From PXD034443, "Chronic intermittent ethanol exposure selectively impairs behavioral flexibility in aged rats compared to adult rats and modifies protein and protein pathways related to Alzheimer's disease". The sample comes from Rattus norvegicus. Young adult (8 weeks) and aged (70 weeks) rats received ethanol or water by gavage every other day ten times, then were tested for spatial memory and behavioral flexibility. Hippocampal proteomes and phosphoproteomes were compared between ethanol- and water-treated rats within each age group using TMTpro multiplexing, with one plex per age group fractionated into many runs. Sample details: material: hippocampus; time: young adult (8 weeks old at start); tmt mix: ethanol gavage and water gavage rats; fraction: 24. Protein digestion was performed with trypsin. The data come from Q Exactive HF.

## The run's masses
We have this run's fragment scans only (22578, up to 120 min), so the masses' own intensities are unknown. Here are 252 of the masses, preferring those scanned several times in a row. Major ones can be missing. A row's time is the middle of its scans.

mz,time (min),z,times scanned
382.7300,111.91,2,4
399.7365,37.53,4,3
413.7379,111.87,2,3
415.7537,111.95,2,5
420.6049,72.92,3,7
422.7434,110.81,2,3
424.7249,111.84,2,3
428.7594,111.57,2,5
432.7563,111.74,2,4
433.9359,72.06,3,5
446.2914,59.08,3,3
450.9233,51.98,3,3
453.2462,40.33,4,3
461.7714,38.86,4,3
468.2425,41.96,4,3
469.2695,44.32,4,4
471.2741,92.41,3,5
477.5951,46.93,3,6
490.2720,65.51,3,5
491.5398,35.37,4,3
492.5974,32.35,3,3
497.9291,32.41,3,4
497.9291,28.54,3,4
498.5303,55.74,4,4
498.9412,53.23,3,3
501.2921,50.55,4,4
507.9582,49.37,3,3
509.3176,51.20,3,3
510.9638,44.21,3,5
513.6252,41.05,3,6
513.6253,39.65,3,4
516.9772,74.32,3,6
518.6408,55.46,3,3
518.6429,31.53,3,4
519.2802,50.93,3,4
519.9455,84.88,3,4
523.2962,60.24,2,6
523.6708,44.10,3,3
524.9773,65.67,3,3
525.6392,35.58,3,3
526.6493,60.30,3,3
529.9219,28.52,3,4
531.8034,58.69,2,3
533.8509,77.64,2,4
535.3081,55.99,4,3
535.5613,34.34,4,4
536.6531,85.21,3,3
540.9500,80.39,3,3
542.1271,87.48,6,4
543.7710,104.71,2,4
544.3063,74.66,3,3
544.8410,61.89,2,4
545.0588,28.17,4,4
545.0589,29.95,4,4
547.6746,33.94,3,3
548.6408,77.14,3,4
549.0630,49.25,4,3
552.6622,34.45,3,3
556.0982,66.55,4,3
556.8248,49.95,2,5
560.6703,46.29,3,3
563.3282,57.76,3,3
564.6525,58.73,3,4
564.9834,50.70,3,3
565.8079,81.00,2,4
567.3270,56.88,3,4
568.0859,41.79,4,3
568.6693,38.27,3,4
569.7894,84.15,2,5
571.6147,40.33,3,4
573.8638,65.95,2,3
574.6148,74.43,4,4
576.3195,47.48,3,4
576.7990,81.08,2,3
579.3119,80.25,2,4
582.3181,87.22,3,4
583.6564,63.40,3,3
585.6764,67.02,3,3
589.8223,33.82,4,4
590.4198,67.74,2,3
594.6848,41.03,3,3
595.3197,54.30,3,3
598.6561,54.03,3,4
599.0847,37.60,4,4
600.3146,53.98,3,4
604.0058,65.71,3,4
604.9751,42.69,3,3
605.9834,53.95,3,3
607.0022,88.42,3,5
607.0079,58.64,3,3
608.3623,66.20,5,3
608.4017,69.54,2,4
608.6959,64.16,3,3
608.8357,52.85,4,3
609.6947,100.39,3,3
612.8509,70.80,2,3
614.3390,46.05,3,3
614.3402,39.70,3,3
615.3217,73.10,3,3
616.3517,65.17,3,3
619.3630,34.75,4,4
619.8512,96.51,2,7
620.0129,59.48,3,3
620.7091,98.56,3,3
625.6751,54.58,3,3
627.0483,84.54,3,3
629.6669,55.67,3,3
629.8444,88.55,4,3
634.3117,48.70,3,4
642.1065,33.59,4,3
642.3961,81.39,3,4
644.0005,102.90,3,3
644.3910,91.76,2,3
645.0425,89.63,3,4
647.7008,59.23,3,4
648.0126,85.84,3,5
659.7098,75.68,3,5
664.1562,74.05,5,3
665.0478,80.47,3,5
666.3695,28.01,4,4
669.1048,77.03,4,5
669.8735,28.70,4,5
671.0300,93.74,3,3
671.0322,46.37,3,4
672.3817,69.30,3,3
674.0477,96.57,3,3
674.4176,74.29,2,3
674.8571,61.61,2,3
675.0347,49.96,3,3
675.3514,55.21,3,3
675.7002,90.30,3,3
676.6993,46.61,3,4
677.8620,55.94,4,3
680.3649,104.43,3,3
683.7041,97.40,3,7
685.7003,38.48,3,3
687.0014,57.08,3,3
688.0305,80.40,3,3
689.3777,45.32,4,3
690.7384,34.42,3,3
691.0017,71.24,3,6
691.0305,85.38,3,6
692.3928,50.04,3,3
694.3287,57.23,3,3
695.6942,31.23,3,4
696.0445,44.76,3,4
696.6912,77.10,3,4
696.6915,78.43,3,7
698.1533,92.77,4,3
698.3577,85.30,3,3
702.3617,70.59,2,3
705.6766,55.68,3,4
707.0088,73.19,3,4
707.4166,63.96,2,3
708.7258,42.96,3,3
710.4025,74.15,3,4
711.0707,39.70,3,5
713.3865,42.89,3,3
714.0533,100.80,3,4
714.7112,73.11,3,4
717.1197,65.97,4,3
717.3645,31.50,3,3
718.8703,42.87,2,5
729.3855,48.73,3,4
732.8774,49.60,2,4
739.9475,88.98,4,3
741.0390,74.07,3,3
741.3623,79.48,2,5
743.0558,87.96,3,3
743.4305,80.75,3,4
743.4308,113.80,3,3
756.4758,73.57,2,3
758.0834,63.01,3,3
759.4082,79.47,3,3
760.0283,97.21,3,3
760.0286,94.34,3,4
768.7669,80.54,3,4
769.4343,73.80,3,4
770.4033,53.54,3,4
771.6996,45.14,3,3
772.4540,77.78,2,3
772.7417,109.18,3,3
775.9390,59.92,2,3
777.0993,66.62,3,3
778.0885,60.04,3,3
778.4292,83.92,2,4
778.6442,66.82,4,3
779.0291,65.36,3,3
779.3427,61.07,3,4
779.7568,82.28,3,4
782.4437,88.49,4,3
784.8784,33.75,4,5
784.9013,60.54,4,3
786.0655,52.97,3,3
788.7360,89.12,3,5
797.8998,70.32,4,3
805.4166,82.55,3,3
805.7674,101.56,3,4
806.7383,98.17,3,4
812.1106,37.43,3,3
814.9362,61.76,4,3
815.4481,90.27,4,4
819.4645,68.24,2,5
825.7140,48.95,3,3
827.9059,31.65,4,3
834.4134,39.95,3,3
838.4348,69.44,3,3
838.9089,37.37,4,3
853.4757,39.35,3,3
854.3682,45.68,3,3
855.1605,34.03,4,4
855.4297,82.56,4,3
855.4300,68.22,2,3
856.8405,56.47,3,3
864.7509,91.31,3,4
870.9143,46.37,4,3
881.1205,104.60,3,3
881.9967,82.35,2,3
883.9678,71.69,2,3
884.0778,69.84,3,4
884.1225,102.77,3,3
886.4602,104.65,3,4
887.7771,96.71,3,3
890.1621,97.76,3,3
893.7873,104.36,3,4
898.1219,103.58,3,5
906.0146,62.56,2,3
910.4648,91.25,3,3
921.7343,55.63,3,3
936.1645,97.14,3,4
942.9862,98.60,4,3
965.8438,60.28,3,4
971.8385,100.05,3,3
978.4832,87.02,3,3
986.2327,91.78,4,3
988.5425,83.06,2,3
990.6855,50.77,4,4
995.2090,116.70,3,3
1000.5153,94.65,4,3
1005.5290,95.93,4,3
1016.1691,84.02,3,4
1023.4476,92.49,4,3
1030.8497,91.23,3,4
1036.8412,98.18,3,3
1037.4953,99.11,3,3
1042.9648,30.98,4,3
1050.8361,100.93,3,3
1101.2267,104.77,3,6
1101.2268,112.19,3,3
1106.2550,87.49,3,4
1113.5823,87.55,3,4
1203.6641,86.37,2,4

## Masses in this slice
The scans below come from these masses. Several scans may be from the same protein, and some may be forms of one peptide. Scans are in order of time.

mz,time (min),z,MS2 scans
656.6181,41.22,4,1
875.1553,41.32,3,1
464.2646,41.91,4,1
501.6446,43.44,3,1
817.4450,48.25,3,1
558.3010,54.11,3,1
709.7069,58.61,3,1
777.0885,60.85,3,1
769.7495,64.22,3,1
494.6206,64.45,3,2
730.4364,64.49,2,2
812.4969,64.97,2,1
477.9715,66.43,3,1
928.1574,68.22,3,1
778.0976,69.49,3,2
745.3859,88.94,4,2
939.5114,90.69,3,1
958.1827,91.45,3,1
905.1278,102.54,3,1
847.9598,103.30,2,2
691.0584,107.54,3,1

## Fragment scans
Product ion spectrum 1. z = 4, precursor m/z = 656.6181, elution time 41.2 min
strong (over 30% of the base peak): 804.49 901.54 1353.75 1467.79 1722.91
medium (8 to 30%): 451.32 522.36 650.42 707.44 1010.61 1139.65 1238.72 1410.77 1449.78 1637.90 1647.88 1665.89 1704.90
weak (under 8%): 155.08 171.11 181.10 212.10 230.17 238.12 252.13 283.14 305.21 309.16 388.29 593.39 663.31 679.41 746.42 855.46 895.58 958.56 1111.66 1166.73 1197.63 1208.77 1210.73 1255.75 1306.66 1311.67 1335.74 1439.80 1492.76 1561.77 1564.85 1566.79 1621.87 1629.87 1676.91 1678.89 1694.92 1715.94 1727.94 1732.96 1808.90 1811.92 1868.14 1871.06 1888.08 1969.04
Labelled peaks: y1 = 451.32, y2 = 522.36, y3 = 593.39, y4 = 650.42, y5 = 707.44, y6 = 804.49, y7 = 901.54, y8 = 958.56, b3 = 895.58, b4 = 1010.61, b5 = 1139.65, b6 = 1238.72, b7 = 1353.75, b8 = 1410.77, b9 = 1467.79, b10 = 1564.85, b11 = 1665.89, b12 = 1722.91, b7-H2O = 1335.74, b9-H2O = 1449.78, b11-H2O = 1647.88, b12-H2O = 1704.90, a5 = 1111.66, a6 = 1210.73, a9 = 1439.80, a11 = 1637.90, a12 = 1694.92, internal GP = 155.08, internal GGP = 212.10, internal GPP = 252.13, internal PGGA = 283.14, internal GPPG = 309.16, whole tag = 305.21
Top candidate: [TMTpro]-SAK[TMTpro]DEVDGGPTGPPGGAAK[TMTpro]
Match probability: 99%
Source protein: Cell cycle control protein 50A (Tmem30a, Q6AY41)

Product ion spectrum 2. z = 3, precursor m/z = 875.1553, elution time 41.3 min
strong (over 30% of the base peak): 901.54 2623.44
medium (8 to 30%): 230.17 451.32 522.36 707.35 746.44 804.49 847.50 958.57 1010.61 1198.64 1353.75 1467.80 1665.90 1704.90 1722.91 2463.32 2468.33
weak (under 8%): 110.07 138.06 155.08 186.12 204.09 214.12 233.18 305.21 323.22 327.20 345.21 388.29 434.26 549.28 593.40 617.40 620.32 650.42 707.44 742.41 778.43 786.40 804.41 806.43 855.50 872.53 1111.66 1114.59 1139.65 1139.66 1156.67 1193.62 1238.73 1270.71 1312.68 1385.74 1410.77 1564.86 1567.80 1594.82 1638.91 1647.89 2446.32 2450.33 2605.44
The same neutral mass as scan 1, at another charge and at about the same time. Shared peaks include scan 1's y1, y2, y3, y4, y5, y6, y7 and y8.
Labelled peaks: y1 = 451.32, y2 = 522.36, y3 = 593.40, y4 = 650.42, y5 = 707.44, y6 = 804.49, y7 = 901.54, y8 = 958.57, y10 = 1156.67, y12 = 1270.71, y13 = 1385.74, b4 = 1010.61, b5 = 1139.65, b6 = 1238.73, b7 = 1353.75, b8 = 1410.77, b9 = 1467.80, b10 = 1564.86, b11 = 1665.90, b12 = 1722.91, b11-H2O = 1647.89, b12-H2O = 1704.90, a5 = 1111.66, prec = 2623.44, internal GP = 155.08, whole tag = 305.21
Top candidate: [TMTpro]-SAK[TMTpro]DEVDGGPTGPPGGAAK[TMTpro]
Match probability: 99%
Source protein: Cell cycle control protein 50A (Tmem30a, Q6AY41)

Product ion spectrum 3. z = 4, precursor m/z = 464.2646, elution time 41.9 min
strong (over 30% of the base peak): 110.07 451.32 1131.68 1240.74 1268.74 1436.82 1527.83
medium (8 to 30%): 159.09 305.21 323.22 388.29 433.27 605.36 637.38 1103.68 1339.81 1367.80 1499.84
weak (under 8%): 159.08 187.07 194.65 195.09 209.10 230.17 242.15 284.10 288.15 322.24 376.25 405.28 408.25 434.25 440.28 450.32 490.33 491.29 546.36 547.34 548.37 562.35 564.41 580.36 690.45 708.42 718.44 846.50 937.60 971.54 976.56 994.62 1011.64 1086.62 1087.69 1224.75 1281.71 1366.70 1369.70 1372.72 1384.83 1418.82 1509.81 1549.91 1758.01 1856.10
Labelled peaks: y1 = 451.32, y2 = 580.36, y3 = 637.38, y4 = 708.42, b2 = 490.33, b3 = 605.36, b4 = 718.44, b5 = 846.50, y2-H2O = 562.35, a4 = 690.45, imm. W = 159.09, whole tag = 305.21
Top candidate: K[TMTpro]GDLQWNAGEK[TMTpro]
Match probability: 95%
Source protein: Clathrin coat assembly protein AP180 (Snap91, Q05140)

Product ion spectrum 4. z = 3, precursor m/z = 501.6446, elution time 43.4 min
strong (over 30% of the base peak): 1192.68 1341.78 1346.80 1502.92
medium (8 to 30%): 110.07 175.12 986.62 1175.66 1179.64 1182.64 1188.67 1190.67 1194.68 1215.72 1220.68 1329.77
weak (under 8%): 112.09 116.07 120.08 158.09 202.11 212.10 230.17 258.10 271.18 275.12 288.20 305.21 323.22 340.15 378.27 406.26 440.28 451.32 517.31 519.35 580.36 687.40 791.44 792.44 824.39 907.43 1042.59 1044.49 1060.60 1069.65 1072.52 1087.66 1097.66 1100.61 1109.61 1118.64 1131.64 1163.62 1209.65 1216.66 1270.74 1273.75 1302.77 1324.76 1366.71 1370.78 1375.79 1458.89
Labelled peaks: none
Top candidate: no peptide assigned

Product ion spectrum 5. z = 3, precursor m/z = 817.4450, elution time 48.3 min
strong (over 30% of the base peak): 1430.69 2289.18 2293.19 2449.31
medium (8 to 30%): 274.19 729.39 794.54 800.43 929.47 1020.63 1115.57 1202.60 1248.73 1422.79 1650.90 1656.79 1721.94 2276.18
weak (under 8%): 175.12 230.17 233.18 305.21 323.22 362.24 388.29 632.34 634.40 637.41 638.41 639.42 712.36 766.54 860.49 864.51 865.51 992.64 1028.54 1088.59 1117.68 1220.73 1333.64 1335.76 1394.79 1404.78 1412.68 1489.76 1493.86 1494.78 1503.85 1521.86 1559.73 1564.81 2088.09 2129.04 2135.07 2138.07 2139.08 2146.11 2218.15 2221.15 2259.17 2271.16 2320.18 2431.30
Labelled peaks: y1 = 175.12, y2 = 274.19, y6 = 632.34, y7 = 729.39, y8 = 800.43, y9 = 929.47, y10 = 1028.54, y11 = 1115.57, y12 = 1202.60, y13 = 1333.64, y14 = 1430.69, y15 = 1559.73, y16 = 1656.79, b1 = 362.24, b2 = 794.54, b4 = 1020.63, b5 = 1117.68, b6 = 1248.73, b7 = 1335.76, b8 = 1422.79, b9 = 1521.86, b10 = 1650.90, b11 = 1721.94, y7-NH3 = 712.36, y14-H2O = 1412.68, b8-H2O = 1404.78, b9-H2O = 1503.85, b17-NH3 = 2259.17, a2 = 766.54, a4 = 992.64, a6 = 1220.73, a8 = 1394.79, a9 = 1493.86, whole tag = 305.21
Top candidate: [TMTpro]-GK[TMTpro]PEPMSSVEAPSAAEVR
Match probability: 99%
Source protein: G protein-regulated inducer of neurite outgrowth 1 (Gprin1, A0A8I6AJM0)

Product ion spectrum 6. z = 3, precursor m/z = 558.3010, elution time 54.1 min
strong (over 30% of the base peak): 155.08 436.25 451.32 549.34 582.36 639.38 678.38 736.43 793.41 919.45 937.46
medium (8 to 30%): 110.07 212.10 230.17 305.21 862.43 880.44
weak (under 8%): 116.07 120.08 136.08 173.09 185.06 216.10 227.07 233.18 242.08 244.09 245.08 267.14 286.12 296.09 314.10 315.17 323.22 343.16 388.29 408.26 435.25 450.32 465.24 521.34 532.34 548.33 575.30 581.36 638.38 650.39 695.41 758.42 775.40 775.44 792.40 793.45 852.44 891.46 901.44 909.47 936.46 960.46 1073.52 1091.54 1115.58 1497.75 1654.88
Labelled peaks: y1 = 451.32, y2 = 582.36, y3 = 639.38, y4 = 736.43, y5 = 793.45, b1 = 436.25, b2 = 549.34, b3 = 678.38, b4 = 793.41, b5 = 880.44, b6 = 937.46, b8 = 1091.54, b4-H2O = 775.40, b5-H2O = 862.43, b6-H2O = 919.45, b8-H2O = 1073.52, a1 = 408.26, a2 = 521.34, a3 = 650.39, a5 = 852.44, a6 = 909.47, internal GP = 155.08, internal GPG = 212.10, internal ED-H2O = 227.07, internal ED = 245.08, internal PGM = 286.12, whole tag = 305.21
Top candidate: [TMTpro]-MIEDSGPGMK[TMTpro]
Match probability: 99%
Source protein: Vacuolar protein sorting-associated protein 45 (Vps45, O08700)

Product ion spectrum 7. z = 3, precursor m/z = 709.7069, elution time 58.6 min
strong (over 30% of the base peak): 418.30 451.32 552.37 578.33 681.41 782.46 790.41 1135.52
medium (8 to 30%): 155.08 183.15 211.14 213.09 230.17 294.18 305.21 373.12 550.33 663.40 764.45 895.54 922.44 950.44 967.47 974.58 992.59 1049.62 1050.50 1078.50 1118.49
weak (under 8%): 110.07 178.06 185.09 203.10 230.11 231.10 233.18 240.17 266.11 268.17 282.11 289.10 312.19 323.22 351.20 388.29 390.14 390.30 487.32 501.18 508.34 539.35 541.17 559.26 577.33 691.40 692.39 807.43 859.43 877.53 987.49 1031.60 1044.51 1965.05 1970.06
Labelled peaks: y1 = 451.32, y2 = 552.37, y3 = 681.41, y4 = 782.46, y5 = 895.54, y6 = 992.59, y7 = 1049.62, b1 = 418.30, b2 = 578.33, b4 = 790.41, b5 = 950.44, b6 = 1078.50, b7 = 1135.52, y3-H2O = 663.40, y4-H2O = 764.45, y5-H2O = 877.53, y6-H2O = 974.58, y7-H2O = 1031.60, b7-NH3 = 1118.49, a1 = 390.30, a2 = 550.33, a5 = 922.44, a6 = 1050.50, internal GP = 155.08, internal PL-CO = 183.15, internal PD-CO = 185.09, internal TE-CO = 203.10, internal PL = 211.14, internal PD = 213.09, internal TE = 231.10, internal GPL = 268.17, internal C[Carbamidomethyl]Q = 289.10, internal PLT-H2O = 294.18, internal PLT = 312.19, internal C[Carbamidomethyl]PD = 373.12, internal PDC[Carbamidomethyl]Q = 501.18, whole tag = 305.21
Top candidate: [TMTpro]-IC[Carbamidomethyl]PDC[Carbamidomethyl]QGPLTETK[TMTpro]
Match probability: 99%
Source protein: Probable proline--tRNA ligase, mitochondrial (Pars2, Q5M7W7)

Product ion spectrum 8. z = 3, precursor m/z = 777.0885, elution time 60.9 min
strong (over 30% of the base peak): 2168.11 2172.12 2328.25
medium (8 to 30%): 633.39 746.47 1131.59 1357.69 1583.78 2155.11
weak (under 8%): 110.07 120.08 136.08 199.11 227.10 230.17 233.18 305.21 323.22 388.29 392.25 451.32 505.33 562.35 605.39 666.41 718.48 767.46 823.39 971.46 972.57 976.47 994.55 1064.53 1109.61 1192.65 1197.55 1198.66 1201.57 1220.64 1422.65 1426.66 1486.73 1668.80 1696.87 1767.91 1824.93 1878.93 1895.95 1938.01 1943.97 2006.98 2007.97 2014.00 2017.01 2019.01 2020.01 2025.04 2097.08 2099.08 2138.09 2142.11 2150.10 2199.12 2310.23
Labelled peaks: y1 = 451.32, y3 = 666.41, y4 = 767.46, y8 = 1109.61, y10 = 1357.69, y11 = 1486.73, y12 = 1583.78, y13 = 1696.87, y14 = 1767.91, y15 = 1824.93, y16 = 1938.01, b1 = 392.25, b2 = 505.33, b3 = 562.35, b4 = 633.39, b5 = 746.47, b7 = 972.57, b9 = 1220.64, b16 = 1878.93, y7-H2O = 994.55, a4 = 605.39, a5 = 718.48, a9 = 1192.65, whole tag = 305.21
Top candidate: [TMTpro]-SIGALPEPEPSASTSQK[TMTpro] and a sodium ion in place of a proton (+21.982 Da), position not fixed by the fragments
Match probability: 90%
Source protein: G protein-regulated inducer of neurite outgrowth 1 (Gprin1, A0A8I6AJM0)

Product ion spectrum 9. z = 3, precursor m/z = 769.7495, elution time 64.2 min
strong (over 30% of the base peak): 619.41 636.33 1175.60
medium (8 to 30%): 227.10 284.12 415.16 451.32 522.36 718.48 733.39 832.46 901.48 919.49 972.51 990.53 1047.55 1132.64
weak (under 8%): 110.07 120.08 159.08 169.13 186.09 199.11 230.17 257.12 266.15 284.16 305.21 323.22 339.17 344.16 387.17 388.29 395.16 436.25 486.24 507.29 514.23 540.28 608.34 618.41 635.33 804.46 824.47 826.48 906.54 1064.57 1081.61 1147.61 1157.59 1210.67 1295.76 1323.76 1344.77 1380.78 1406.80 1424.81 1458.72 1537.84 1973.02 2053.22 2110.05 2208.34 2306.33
Labelled peaks: y1 = 451.32, y2 = 522.36, y3 = 619.41, y4 = 718.48, y6 = 906.54, y8 = 1132.64, b1 = 436.25, b2 = 507.29, b3 = 636.33, b4 = 733.39, b5 = 832.46, b6 = 919.49, b7 = 990.53, b8 = 1047.55, b9 = 1175.60, b12 = 1458.72, b6-H2O = 901.48, b7-H2O = 972.51, b9-H2O = 1157.59, a3 = 608.34, a5 = 804.46, a9 = 1147.61, internal SA = 159.08, internal GQ = 186.09, internal EP-CO = 199.11, internal EP = 227.10, internal AGQ = 257.12, internal PVS-H2O = 266.15, internal PEG = 284.12, internal PVS = 284.16, internal SAGQ = 344.16, internal PEGM = 415.16, internal PEGMV = 514.23, internal PVSAGQ = 540.28, whole tag = 305.21
Top candidate: [TMTpro]-MAEPVSAGQPEGMVPAK[TMTpro]
Match probability: 99%
Source protein: G protein-regulated inducer of neurite outgrowth 1 (Gprin1, A0A8I6AJM0)

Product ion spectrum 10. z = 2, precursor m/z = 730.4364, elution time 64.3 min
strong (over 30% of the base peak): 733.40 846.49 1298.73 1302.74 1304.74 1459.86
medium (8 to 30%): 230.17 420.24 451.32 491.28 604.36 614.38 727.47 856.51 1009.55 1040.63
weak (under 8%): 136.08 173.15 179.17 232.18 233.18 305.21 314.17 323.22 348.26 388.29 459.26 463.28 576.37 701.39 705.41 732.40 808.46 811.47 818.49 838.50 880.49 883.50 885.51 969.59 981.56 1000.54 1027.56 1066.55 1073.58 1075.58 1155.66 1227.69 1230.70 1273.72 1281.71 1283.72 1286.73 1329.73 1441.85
Labelled peaks: y1 = 451.32, y2 = 614.38, y3 = 727.47, y4 = 856.51, y5 = 969.59, y6 = 1040.63, b1 = 420.24, b2 = 491.28, b3 = 604.36, b4 = 733.40, b5 = 846.49, b6 = 1009.55, y4-H2O = 838.50, a2 = 463.28, a3 = 576.37, a4 = 705.41, a5 = 818.49, a6 = 981.56, prec = 1459.86, internal ALE = 314.17, imm. Y = 136.08, whole tag = 305.21
Top candidate: [TMTpro]-DALEIYK[TMTpro]
Match probability: 99%
Source protein: Clathrin coat assembly protein AP180 (Snap91, Q05140)

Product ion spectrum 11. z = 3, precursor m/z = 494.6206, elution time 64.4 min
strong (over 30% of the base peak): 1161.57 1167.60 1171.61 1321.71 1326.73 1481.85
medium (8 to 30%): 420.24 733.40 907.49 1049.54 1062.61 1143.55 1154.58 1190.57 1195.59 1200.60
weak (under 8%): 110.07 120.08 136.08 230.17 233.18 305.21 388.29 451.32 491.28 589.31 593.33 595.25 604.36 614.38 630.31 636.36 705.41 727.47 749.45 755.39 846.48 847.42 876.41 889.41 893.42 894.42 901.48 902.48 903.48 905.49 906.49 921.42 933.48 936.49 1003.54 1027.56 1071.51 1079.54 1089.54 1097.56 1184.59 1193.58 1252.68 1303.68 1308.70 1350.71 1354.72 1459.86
Labelled peaks: y1 = 451.32, y2 = 614.38, y3 = 727.47, y6 = 1062.61, b1 = 420.24, b2 = 491.28, b3 = 604.36, b4 = 755.39, prec = 1481.85, imm. Y = 136.08, whole tag = 305.21
Top candidate: [TMTpro]-DALEIYK[TMTpro] with a sodium ion in place of a proton (+21.982 Da) (unlocalised)
Match probability: 40%
Source protein: Clathrin coat assembly protein AP180 (Snap91, Q05140), if the peptide is right

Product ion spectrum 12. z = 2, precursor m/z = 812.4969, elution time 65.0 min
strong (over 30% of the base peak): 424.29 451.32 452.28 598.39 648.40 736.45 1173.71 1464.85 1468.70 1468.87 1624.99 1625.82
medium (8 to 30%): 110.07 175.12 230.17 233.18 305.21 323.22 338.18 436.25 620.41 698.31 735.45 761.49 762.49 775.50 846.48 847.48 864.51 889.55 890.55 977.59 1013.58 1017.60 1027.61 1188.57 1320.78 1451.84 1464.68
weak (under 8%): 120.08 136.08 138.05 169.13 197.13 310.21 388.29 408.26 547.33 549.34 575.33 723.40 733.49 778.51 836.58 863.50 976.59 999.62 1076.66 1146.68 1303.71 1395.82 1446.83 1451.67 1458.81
Labelled peaks: y1 = 451.32, y2 = 598.39, y3 = 735.45, y4 = 863.50, y5 = 976.59, b1 = 452.28, b2 = 549.34, b3 = 648.40, b4 = 761.49, b5 = 889.55, y4-NH3 = 846.48, a1 = 424.29, a3 = 620.41, a4 = 733.49, internal PVI = 310.21, internal PVIQH = 575.33, imm. H = 110.07, imm. F = 120.08, whole tag = 305.21
Top candidate: [TMTpro]-FPVIQHFK[TMTpro]
Match probability: 99%
Source protein: Serine/threonine-protein phosphatase 2A activator (Ptpa, F7FF51)

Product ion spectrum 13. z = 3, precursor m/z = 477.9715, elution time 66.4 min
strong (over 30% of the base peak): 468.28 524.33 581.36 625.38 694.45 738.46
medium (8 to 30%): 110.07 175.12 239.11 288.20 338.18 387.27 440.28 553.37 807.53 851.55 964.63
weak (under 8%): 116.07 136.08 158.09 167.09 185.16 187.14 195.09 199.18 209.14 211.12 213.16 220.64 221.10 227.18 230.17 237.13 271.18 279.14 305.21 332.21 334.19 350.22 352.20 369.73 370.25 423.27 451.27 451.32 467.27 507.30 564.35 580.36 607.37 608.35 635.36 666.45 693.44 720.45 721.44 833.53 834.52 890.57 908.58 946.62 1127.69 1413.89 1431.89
Labelled peaks: y1 = 175.12, y2 = 288.20, y3 = 387.27, y4 = 524.33, y5 = 625.38, y6 = 738.46, y6^2+ = 369.73, y7 = 851.55, y8 = 964.63, b1 = 468.28, b2 = 581.36, b3 = 694.45, b4 = 807.53, b5 = 908.58, y1-NH3 = 158.09, y2-NH3 = 271.18, y3-NH3 = 370.25, y4-NH3 = 507.30, y5-H2O = 607.37, y5-NH3 = 608.35, y6-H2O = 720.45, y6-NH3 = 721.44, y7-H2O = 833.53, y7-NH3 = 834.52, y8-H2O = 946.62, b5-H2O = 890.57, a1 = 440.28, a2 = 553.37, a3 = 666.45, prec = 1431.89, internal VI-CO = 185.16, internal II-CO = 199.18, internal HV-CO = 209.14, internal TH-CO = 211.12, internal VI = 213.16, internal TH-H2O = 221.10, internal II = 227.18, internal HV = 237.13, internal TH = 239.11, internal LTH-H2O = 334.19, internal THV = 338.18, internal HVI = 350.22, internal LTH = 352.20, internal LTHV = 451.27, imm. H = 110.07, imm. Y = 136.08, whole tag = 305.21
Top candidate: [TMTpro]-YIILTHVIR
Match probability: 99%
Source protein: Engulfment and cell motility 1 (Elmo1, G8CYZ7)

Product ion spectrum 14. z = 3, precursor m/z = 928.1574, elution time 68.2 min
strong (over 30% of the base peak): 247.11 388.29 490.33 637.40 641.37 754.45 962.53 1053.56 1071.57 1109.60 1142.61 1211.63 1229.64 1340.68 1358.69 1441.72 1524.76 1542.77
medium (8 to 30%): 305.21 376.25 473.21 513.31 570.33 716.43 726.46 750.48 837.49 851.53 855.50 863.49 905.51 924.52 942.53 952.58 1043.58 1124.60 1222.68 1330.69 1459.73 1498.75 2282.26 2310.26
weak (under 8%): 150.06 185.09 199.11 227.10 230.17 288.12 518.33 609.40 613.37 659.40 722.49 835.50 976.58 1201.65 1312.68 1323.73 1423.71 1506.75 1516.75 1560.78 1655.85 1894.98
Labelled peaks: y1 = 150.06, y2 = 247.11, y4 = 473.21, y5 = 905.51, y6 = 962.53, y7 = 1109.60, y8 = 1222.68, y9 = 1323.73, b1 = 376.25, b2 = 513.31, b3 = 570.33, b4 = 641.37, b5 = 754.45, b6 = 855.50, b7 = 942.53, b8 = 1071.57, b9 = 1142.61, b10 = 1229.64, b11 = 1358.69, b12 = 1459.73, b13 = 1560.78, b17 = 2310.26, b6-H2O = 837.49, b7-H2O = 924.52, b8-H2O = 1053.56, b9-H2O = 1124.60, b10-H2O = 1211.63, b11-H2O = 1340.68, b12-H2O = 1441.72, b13-H2O = 1542.77, b14-H2O = 1655.85, a4 = 613.37, a5 = 726.46, a8 = 1043.58, a10 = 1201.65, a11 = 1330.69, a17 = 2282.26, internal PE-CO = 199.11, internal PE = 227.10, internal SEA = 288.12, internal GK[TMTpro] = 490.33, internal FGK[TMTpro] = 637.40, internal K[TMTpro]PE = 659.40, internal GK[TMTpro]PE = 716.43, internal LFGK[TMTpro] = 750.48, whole tag = 305.21
Top candidate: [TMTpro]-AHGALTSEASETTLFGK[TMTpro]PEPM
Match probability: 99%
Source protein: G protein-regulated inducer of neurite outgrowth 1 (Gprin1, A0A8I6AJM0)

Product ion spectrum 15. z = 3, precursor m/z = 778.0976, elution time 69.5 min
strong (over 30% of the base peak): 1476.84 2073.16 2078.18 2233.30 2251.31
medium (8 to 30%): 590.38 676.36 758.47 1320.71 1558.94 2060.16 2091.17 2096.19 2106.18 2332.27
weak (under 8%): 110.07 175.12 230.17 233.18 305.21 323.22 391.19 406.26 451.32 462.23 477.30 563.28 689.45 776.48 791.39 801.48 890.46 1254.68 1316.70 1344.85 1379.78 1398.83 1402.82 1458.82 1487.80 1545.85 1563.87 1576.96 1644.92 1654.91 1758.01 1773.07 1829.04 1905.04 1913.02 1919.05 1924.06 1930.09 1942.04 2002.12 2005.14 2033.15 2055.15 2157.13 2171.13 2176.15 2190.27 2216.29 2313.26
Labelled peaks: y1 = 175.12, y3 = 391.19, y4 = 462.23, y5 = 563.28, y6 = 676.36, y7 = 791.39, y8 = 890.46, y10 = 1379.78, y11 = 1476.84, b1 = 406.26, b2 = 477.30, b3 = 590.38, b4 = 689.45, y11-H2O = 1458.82, y12-H3PO4 = 1545.85, y13-H3PO4 = 1644.92, y14-H3PO4 = 1758.01, y15-H3PO4 = 1829.04, b5-H3PO4 = 758.47, b8-H3PO4 = 1344.85, b10-H3PO4 = 1558.94, b12-H3PO4 = 1773.07, b13-H2O = 1924.06, prec = 2332.27, internal PGK[TMTpro]VD = 801.48, whole tag = 305.21
Top candidate: [TMTpro]-TALVS[Phospho]PGK[TMTpro]VDLTASER
Match probability: 98%
Source protein: G protein-regulated inducer of neurite outgrowth 1 (Gprin1, A0A8I6AJM0)

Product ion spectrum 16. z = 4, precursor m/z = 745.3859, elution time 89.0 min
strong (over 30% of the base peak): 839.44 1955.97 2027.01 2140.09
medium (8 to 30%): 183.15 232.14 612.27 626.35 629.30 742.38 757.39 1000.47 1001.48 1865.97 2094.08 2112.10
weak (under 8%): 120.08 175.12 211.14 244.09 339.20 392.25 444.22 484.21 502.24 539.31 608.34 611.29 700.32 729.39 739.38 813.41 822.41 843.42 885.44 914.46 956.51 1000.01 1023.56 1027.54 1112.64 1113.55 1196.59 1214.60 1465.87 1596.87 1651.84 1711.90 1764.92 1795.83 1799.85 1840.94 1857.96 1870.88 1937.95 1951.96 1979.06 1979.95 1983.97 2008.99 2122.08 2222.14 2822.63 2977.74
Labelled peaks: y1 = 175.12, y2 = 232.14, y4 = 444.22, y6 = 629.30, y7 = 742.38, y8 = 839.44, y10 = 1023.56, y15 = 1651.84, y16 = 1764.92, y17 = 1865.97, y18 = 1979.06, y19 = 2094.08, y20 = 2222.14, b1 = 392.25, b2 = 539.31, b3 = 626.35, b4 = 757.39, b5 = 885.44, b6 = 1000.47, b7 = 1113.55, b8 = 1214.60, b11 = 1596.87, b12 = 1711.90, b13 = 1840.94, b14 = 1955.97, b15 = 2027.01, b16 = 2140.09, y5-NH3 = 484.21, y6-H2O = 611.29, y6-NH3 = 612.27, y8-NH3 = 822.41, b3-H2O = 608.34, b4-H2O = 739.38, b8-H2O = 1196.59, b14-H2O = 1937.95, b15-H2O = 2008.99, b16-H2O = 2122.08, a4 = 729.39, a16 = 2112.10, internal LP-CO = 183.15, internal LP = 211.14, internal QD = 244.09, internal PLQ = 339.20, imm. F = 120.08
Top candidate: [TMTpro]-SFSMQDLTLIRDEDALPLQGPDGR
Match probability: 99%
Source protein: Receptor expression-enhancing protein (Reep2, A0A0G2K1L5)

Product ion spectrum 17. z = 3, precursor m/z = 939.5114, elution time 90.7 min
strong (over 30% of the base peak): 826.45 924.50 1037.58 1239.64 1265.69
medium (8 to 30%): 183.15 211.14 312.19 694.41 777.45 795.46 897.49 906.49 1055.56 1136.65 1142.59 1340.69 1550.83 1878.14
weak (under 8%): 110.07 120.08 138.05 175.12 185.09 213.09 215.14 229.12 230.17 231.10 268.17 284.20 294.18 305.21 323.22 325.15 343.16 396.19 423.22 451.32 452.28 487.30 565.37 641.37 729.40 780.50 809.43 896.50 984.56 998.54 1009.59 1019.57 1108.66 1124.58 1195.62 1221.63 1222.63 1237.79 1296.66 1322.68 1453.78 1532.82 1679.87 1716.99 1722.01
Labelled peaks: y1 = 175.12, y4 = 487.30, y6 = 729.40, y7 = 826.45, y8 = 897.49, y9 = 998.54, y10 = 1055.56, y11 = 1142.59, y12 = 1239.64, y13 = 1340.69, y14 = 1453.78, y15 = 1550.83, y16 = 1679.87, b1 = 452.28, b2 = 565.37, b3 = 694.41, b4 = 795.46, b5 = 924.50, b6 = 1037.58, b7 = 1136.65, b8 = 1265.69, y7-NH3 = 809.43, y11-H2O = 1124.58, y12-H2O = 1221.63, y12-NH3 = 1222.63, y13-H2O = 1322.68, y15-H2O = 1532.82, b4-H2O = 777.45, b5-H2O = 906.49, b6-H2O = 1019.57, a5 = 896.50, a6 = 1009.59, a7 = 1108.66, internal PL-CO = 183.15, internal PS = 185.09, internal PL = 211.14, internal ET-H2O = 213.09, internal LT = 215.14, internal VE = 229.12, internal ET = 231.10, internal PLT-H2O = 294.18, internal PLT = 312.19, internal TPSG = 343.16, imm. F = 120.08, whole tag = 305.21
Top candidate: [TMTpro]-FLETELVEPLTPSGTAPNQAQLR selected as M+1
Match probability: 99%
Source protein: Receptor protein-tyrosine kinase (Erbb4, A6KFE7)

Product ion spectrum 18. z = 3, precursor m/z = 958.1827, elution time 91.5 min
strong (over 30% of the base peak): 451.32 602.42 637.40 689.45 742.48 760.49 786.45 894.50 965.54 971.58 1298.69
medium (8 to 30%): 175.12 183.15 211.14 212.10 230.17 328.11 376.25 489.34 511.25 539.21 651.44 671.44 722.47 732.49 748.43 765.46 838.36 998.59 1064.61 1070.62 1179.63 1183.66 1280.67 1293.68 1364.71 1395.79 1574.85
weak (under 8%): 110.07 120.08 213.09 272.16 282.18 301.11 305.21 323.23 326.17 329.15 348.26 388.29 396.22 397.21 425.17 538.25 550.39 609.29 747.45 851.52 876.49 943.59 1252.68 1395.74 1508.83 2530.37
Labelled peaks: y1 = 451.32, y2 = 637.40, y3 = 765.46, y4 = 894.50, y5 = 965.54, y6 = 1064.61, y7 = 1179.63, y8 = 1293.68, y9 = 1364.71, y11 = 1574.85, b1 = 376.25, b2 = 489.34, b3 = 602.42, b4 = 689.45, b5 = 760.49, b7 = 971.58, b9 = 1183.66, b10 = 1298.69, b11 = 1395.74, b12 = 1508.83, y3-H2O = 747.45, y3-NH3 = 748.43, y4-H2O = 876.49, b4-H2O = 671.44, b5-H2O = 742.48, b10-H2O = 1280.67, a1 = 348.26, a5 = 732.49, a7 = 943.59, internal PL-CO = 183.15, internal PL = 211.14, internal PN = 212.10, internal PD = 213.09, internal LSA = 272.16, internal PLA = 282.18, internal AND = 301.11, internal DPL = 326.17, internal PDD = 328.11, internal NDV = 329.15, internal PLAN = 396.22, internal DPLA = 397.21, internal PDDP = 425.17, internal PLAND = 511.25, internal PDDPL = 538.25, internal PNPDD = 539.21, internal PDDPLA = 609.29, whole tag = 305.21
Top candidate: [TMTpro]-ALLSAPNPDDPLANDVAEQWK[TMTpro]
Match probability: 99%
Source protein: Ubiquitin-conjugating enzyme E2 N (Ube2n, Q9EQX9)

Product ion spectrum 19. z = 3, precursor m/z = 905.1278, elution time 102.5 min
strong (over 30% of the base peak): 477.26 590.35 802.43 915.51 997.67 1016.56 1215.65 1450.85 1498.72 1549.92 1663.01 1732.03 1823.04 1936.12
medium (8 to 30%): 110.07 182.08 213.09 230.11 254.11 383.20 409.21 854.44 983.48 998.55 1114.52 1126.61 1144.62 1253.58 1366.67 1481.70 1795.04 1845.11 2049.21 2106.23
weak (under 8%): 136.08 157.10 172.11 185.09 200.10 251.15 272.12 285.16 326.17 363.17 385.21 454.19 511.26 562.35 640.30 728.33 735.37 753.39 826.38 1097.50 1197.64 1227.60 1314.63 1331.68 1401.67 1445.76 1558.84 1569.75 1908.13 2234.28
Labelled peaks: y3 = 383.20, y4 = 511.26, y5 = 640.30, y6 = 753.39, y7 = 854.44, y8 = 983.48, y9 = 1114.52, y10 = 1227.60, y11 = 1314.63, y12 = 1401.67, y13 = 1498.72, y14 = 1569.75, b2 = 477.26, b3 = 590.35, b5 = 802.43, b6 = 915.51, b7 = 1016.56, b8 = 1144.62, b9 = 1215.65, y9-NH3 = 1097.50, y13-NH3 = 1481.70, b7-H2O = 998.55, b8-H2O = 1126.61, b9-H2O = 1197.64, a3 = 562.35, internal PS-CO = 157.10, internal QA-CO = 172.11, internal PS = 185.09, internal QA = 200.10, internal PD = 213.09, internal TQ = 230.11, internal HL = 251.15, internal PSS-H2O = 254.11, internal PSS = 272.12, internal DIP = 326.17, internal PSSL = 385.21, imm. H = 110.07
Top candidate: [TMTpro]-GDIPDLTQAPSSLMETLEQHLN
Match probability: 99%
Source protein: Clathrin coat assembly protein AP180 (Snap91, Q05140)

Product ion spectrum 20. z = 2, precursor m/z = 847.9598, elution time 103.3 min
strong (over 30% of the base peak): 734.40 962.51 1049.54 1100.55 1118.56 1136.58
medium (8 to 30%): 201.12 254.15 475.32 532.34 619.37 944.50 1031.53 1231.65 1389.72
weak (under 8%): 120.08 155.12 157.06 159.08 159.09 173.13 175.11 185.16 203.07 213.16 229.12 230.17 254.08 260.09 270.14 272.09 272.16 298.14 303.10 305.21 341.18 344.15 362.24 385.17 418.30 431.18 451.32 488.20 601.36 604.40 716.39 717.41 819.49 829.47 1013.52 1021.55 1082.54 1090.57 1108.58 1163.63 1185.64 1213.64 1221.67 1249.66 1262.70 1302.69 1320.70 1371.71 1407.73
Labelled peaks: y2 = 175.11, b1 = 362.24, b2 = 475.32, b3 = 532.34, b4 = 619.37, b5 = 734.40, b7 = 962.51, b8 = 1049.54, b9 = 1136.58, b10 = 1249.66, b11 = 1320.70, b12 = 1407.73, b4-H2O = 601.36, b5-H2O = 716.39, b6-H2O = 829.47, b7-H2O = 944.50, b8-H2O = 1031.53, b9-H2O = 1118.56, b10-H2O = 1231.65, b11-H2O = 1302.69, b12-H2O = 1389.72, a8 = 1021.55, a9 = 1108.58, a10 = 1221.67, internal AS = 159.08, internal SL-CO = 173.13, internal LV-CO = 185.16, internal SL = 201.12, internal SD = 203.07, internal LV = 213.16, internal DL = 229.12, internal SLA-H2O = 254.15, internal GSD = 260.09, internal SLA = 272.16, internal DLD = 344.15, internal SDLD = 431.18, whole tag = 305.21
Top candidate: [TMTpro]-GLGSDLDSSLASLVG
Match probability: 99%
Source protein: Clathrin coat assembly protein AP180 (Snap91, Q05140)

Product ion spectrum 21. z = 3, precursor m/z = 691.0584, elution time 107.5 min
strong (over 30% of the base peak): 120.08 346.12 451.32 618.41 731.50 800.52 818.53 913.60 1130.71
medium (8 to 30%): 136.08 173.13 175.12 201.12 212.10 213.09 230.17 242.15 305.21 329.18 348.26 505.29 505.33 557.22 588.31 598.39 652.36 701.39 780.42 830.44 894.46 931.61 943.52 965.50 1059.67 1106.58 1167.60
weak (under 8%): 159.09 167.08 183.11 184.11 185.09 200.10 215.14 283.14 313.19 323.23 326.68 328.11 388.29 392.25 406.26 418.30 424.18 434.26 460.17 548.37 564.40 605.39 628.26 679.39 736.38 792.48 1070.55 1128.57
Labelled peaks: y3 = 346.12, y4 = 460.17, y5 = 557.22, y6 = 628.26, b1 = 406.26, b2 = 505.33, b3 = 618.41, b4 = 731.50, b5 = 818.53, b6 = 931.61, b7 = 1059.67, b8 = 1130.71, y3-H2O = 328.11, b5-H2O = 800.52, b6-H2O = 913.60, internal LS-CO = 173.13, internal LS-H2O = 183.11, internal PN-CO = 184.11, internal PD-CO = 185.09, internal QA = 200.10, internal LS = 201.12, internal PN = 212.10, internal PD = 213.09, internal IQ = 242.15, internal APN = 283.14, internal IQA = 313.19, internal SIQ = 329.18, internal PNPD = 424.18, whole tag = 305.21
Top candidate: [TMTpro]-TVLLSIQALLSAPNPDD
Match probability: 99%
Source protein: Ubiquitin-conjugating enzyme E2 N (Ube2n, Q9EQX9)

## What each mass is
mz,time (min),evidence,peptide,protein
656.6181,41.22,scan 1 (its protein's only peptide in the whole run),[TMTpro]-SAK[TMTpro]DEVDGGPTGPPGGAAK[TMTpro],Tmem30a (rests on one peptide)
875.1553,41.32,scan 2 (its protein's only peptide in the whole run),[TMTpro]-SAK[TMTpro]DEVDGGPTGPPGGAAK[TMTpro],Tmem30a (rests on one peptide)
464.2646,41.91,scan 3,K[TMTpro]GDLQWNAGEK[TMTpro],Snap91
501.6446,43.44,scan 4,no label,-
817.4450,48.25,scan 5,[TMTpro]-GK[TMTpro]PEPMSSVEAPSAAEVR,Gprin1
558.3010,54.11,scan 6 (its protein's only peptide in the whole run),[TMTpro]-MIEDSGPGMK[TMTpro],Vps45 (rests on one peptide)
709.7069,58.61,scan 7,[TMTpro]-IC[Carbamidomethyl]PDC[Carbamidomethyl]QGPLTETK[TMTpro],Pars2
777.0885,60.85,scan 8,"[TMTpro]-SIGALPEPEPSASTSQK[TMTpro], carrying a sodium ion in place of a proton (+21.982 Da) at an undetermined site",Gprin1
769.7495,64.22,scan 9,[TMTpro]-MAEPVSAGQPEGMVPAK[TMTpro],Gprin1
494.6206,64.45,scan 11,"[TMTpro]-DALEIYK[TMTpro] plus a sodium ion in place of a proton (+21.982 Da), site not determined (only a guess)","Snap91, if the peptide is right"
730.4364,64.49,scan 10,[TMTpro]-DALEIYK[TMTpro],Snap91
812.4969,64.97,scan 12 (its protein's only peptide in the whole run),[TMTpro]-FPVIQHFK[TMTpro],Ptpa (rests on one peptide)
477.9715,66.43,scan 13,[TMTpro]-YIILTHVIR,Elmo1
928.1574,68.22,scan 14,[TMTpro]-AHGALTSEASETTLFGK[TMTpro]PEPM,Gprin1
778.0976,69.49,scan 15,[TMTpro]-TALVS[Phospho]PGK[TMTpro]VDLTASER,Gprin1
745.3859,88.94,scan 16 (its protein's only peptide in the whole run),[TMTpro]-SFSMQDLTLIRDEDALPLQGPDGR,Reep2 (rests on one peptide)
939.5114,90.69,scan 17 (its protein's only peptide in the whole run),[TMTpro]-FLETELVEPLTPSGTAPNQAQLR selected as M+1,Erbb4 (rests on one peptide)
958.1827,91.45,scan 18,[TMTpro]-ALLSAPNPDDPLANDVAEQWK[TMTpro],Ube2n
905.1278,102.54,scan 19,[TMTpro]-GDIPDLTQAPSSLMETLEQHLN,Snap91
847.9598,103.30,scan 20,[TMTpro]-GLGSDLDSSLASLVG,Snap91
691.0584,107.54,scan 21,[TMTpro]-TVLLSIQALLSAPNPDD,Ube2n

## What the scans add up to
- Scans 3, 10, 19 and 20: 4 peptides of Clathrin coat assembly protein AP180 (Snap91, Q05140). These scans cover residues 232-238, 262-283, 764-778 and 789-799 of its 915 residues. Scan 11 may belong here too.
- Scans 5, 8, 9, 14 and 15: 5 peptides of G protein-regulated inducer of neurite outgrowth 1 (Gprin1, A0A8I6AJM0). These scans cover residues 60-92, 312-328, 502-517 and 649-665 of its 914 residues.
- Scans 18 and 21: 2 peptides of Ubiquitin-conjugating enzyme E2 N (Ube2n, Q9EQX9). These scans cover residues 103-130 of its 152 residues.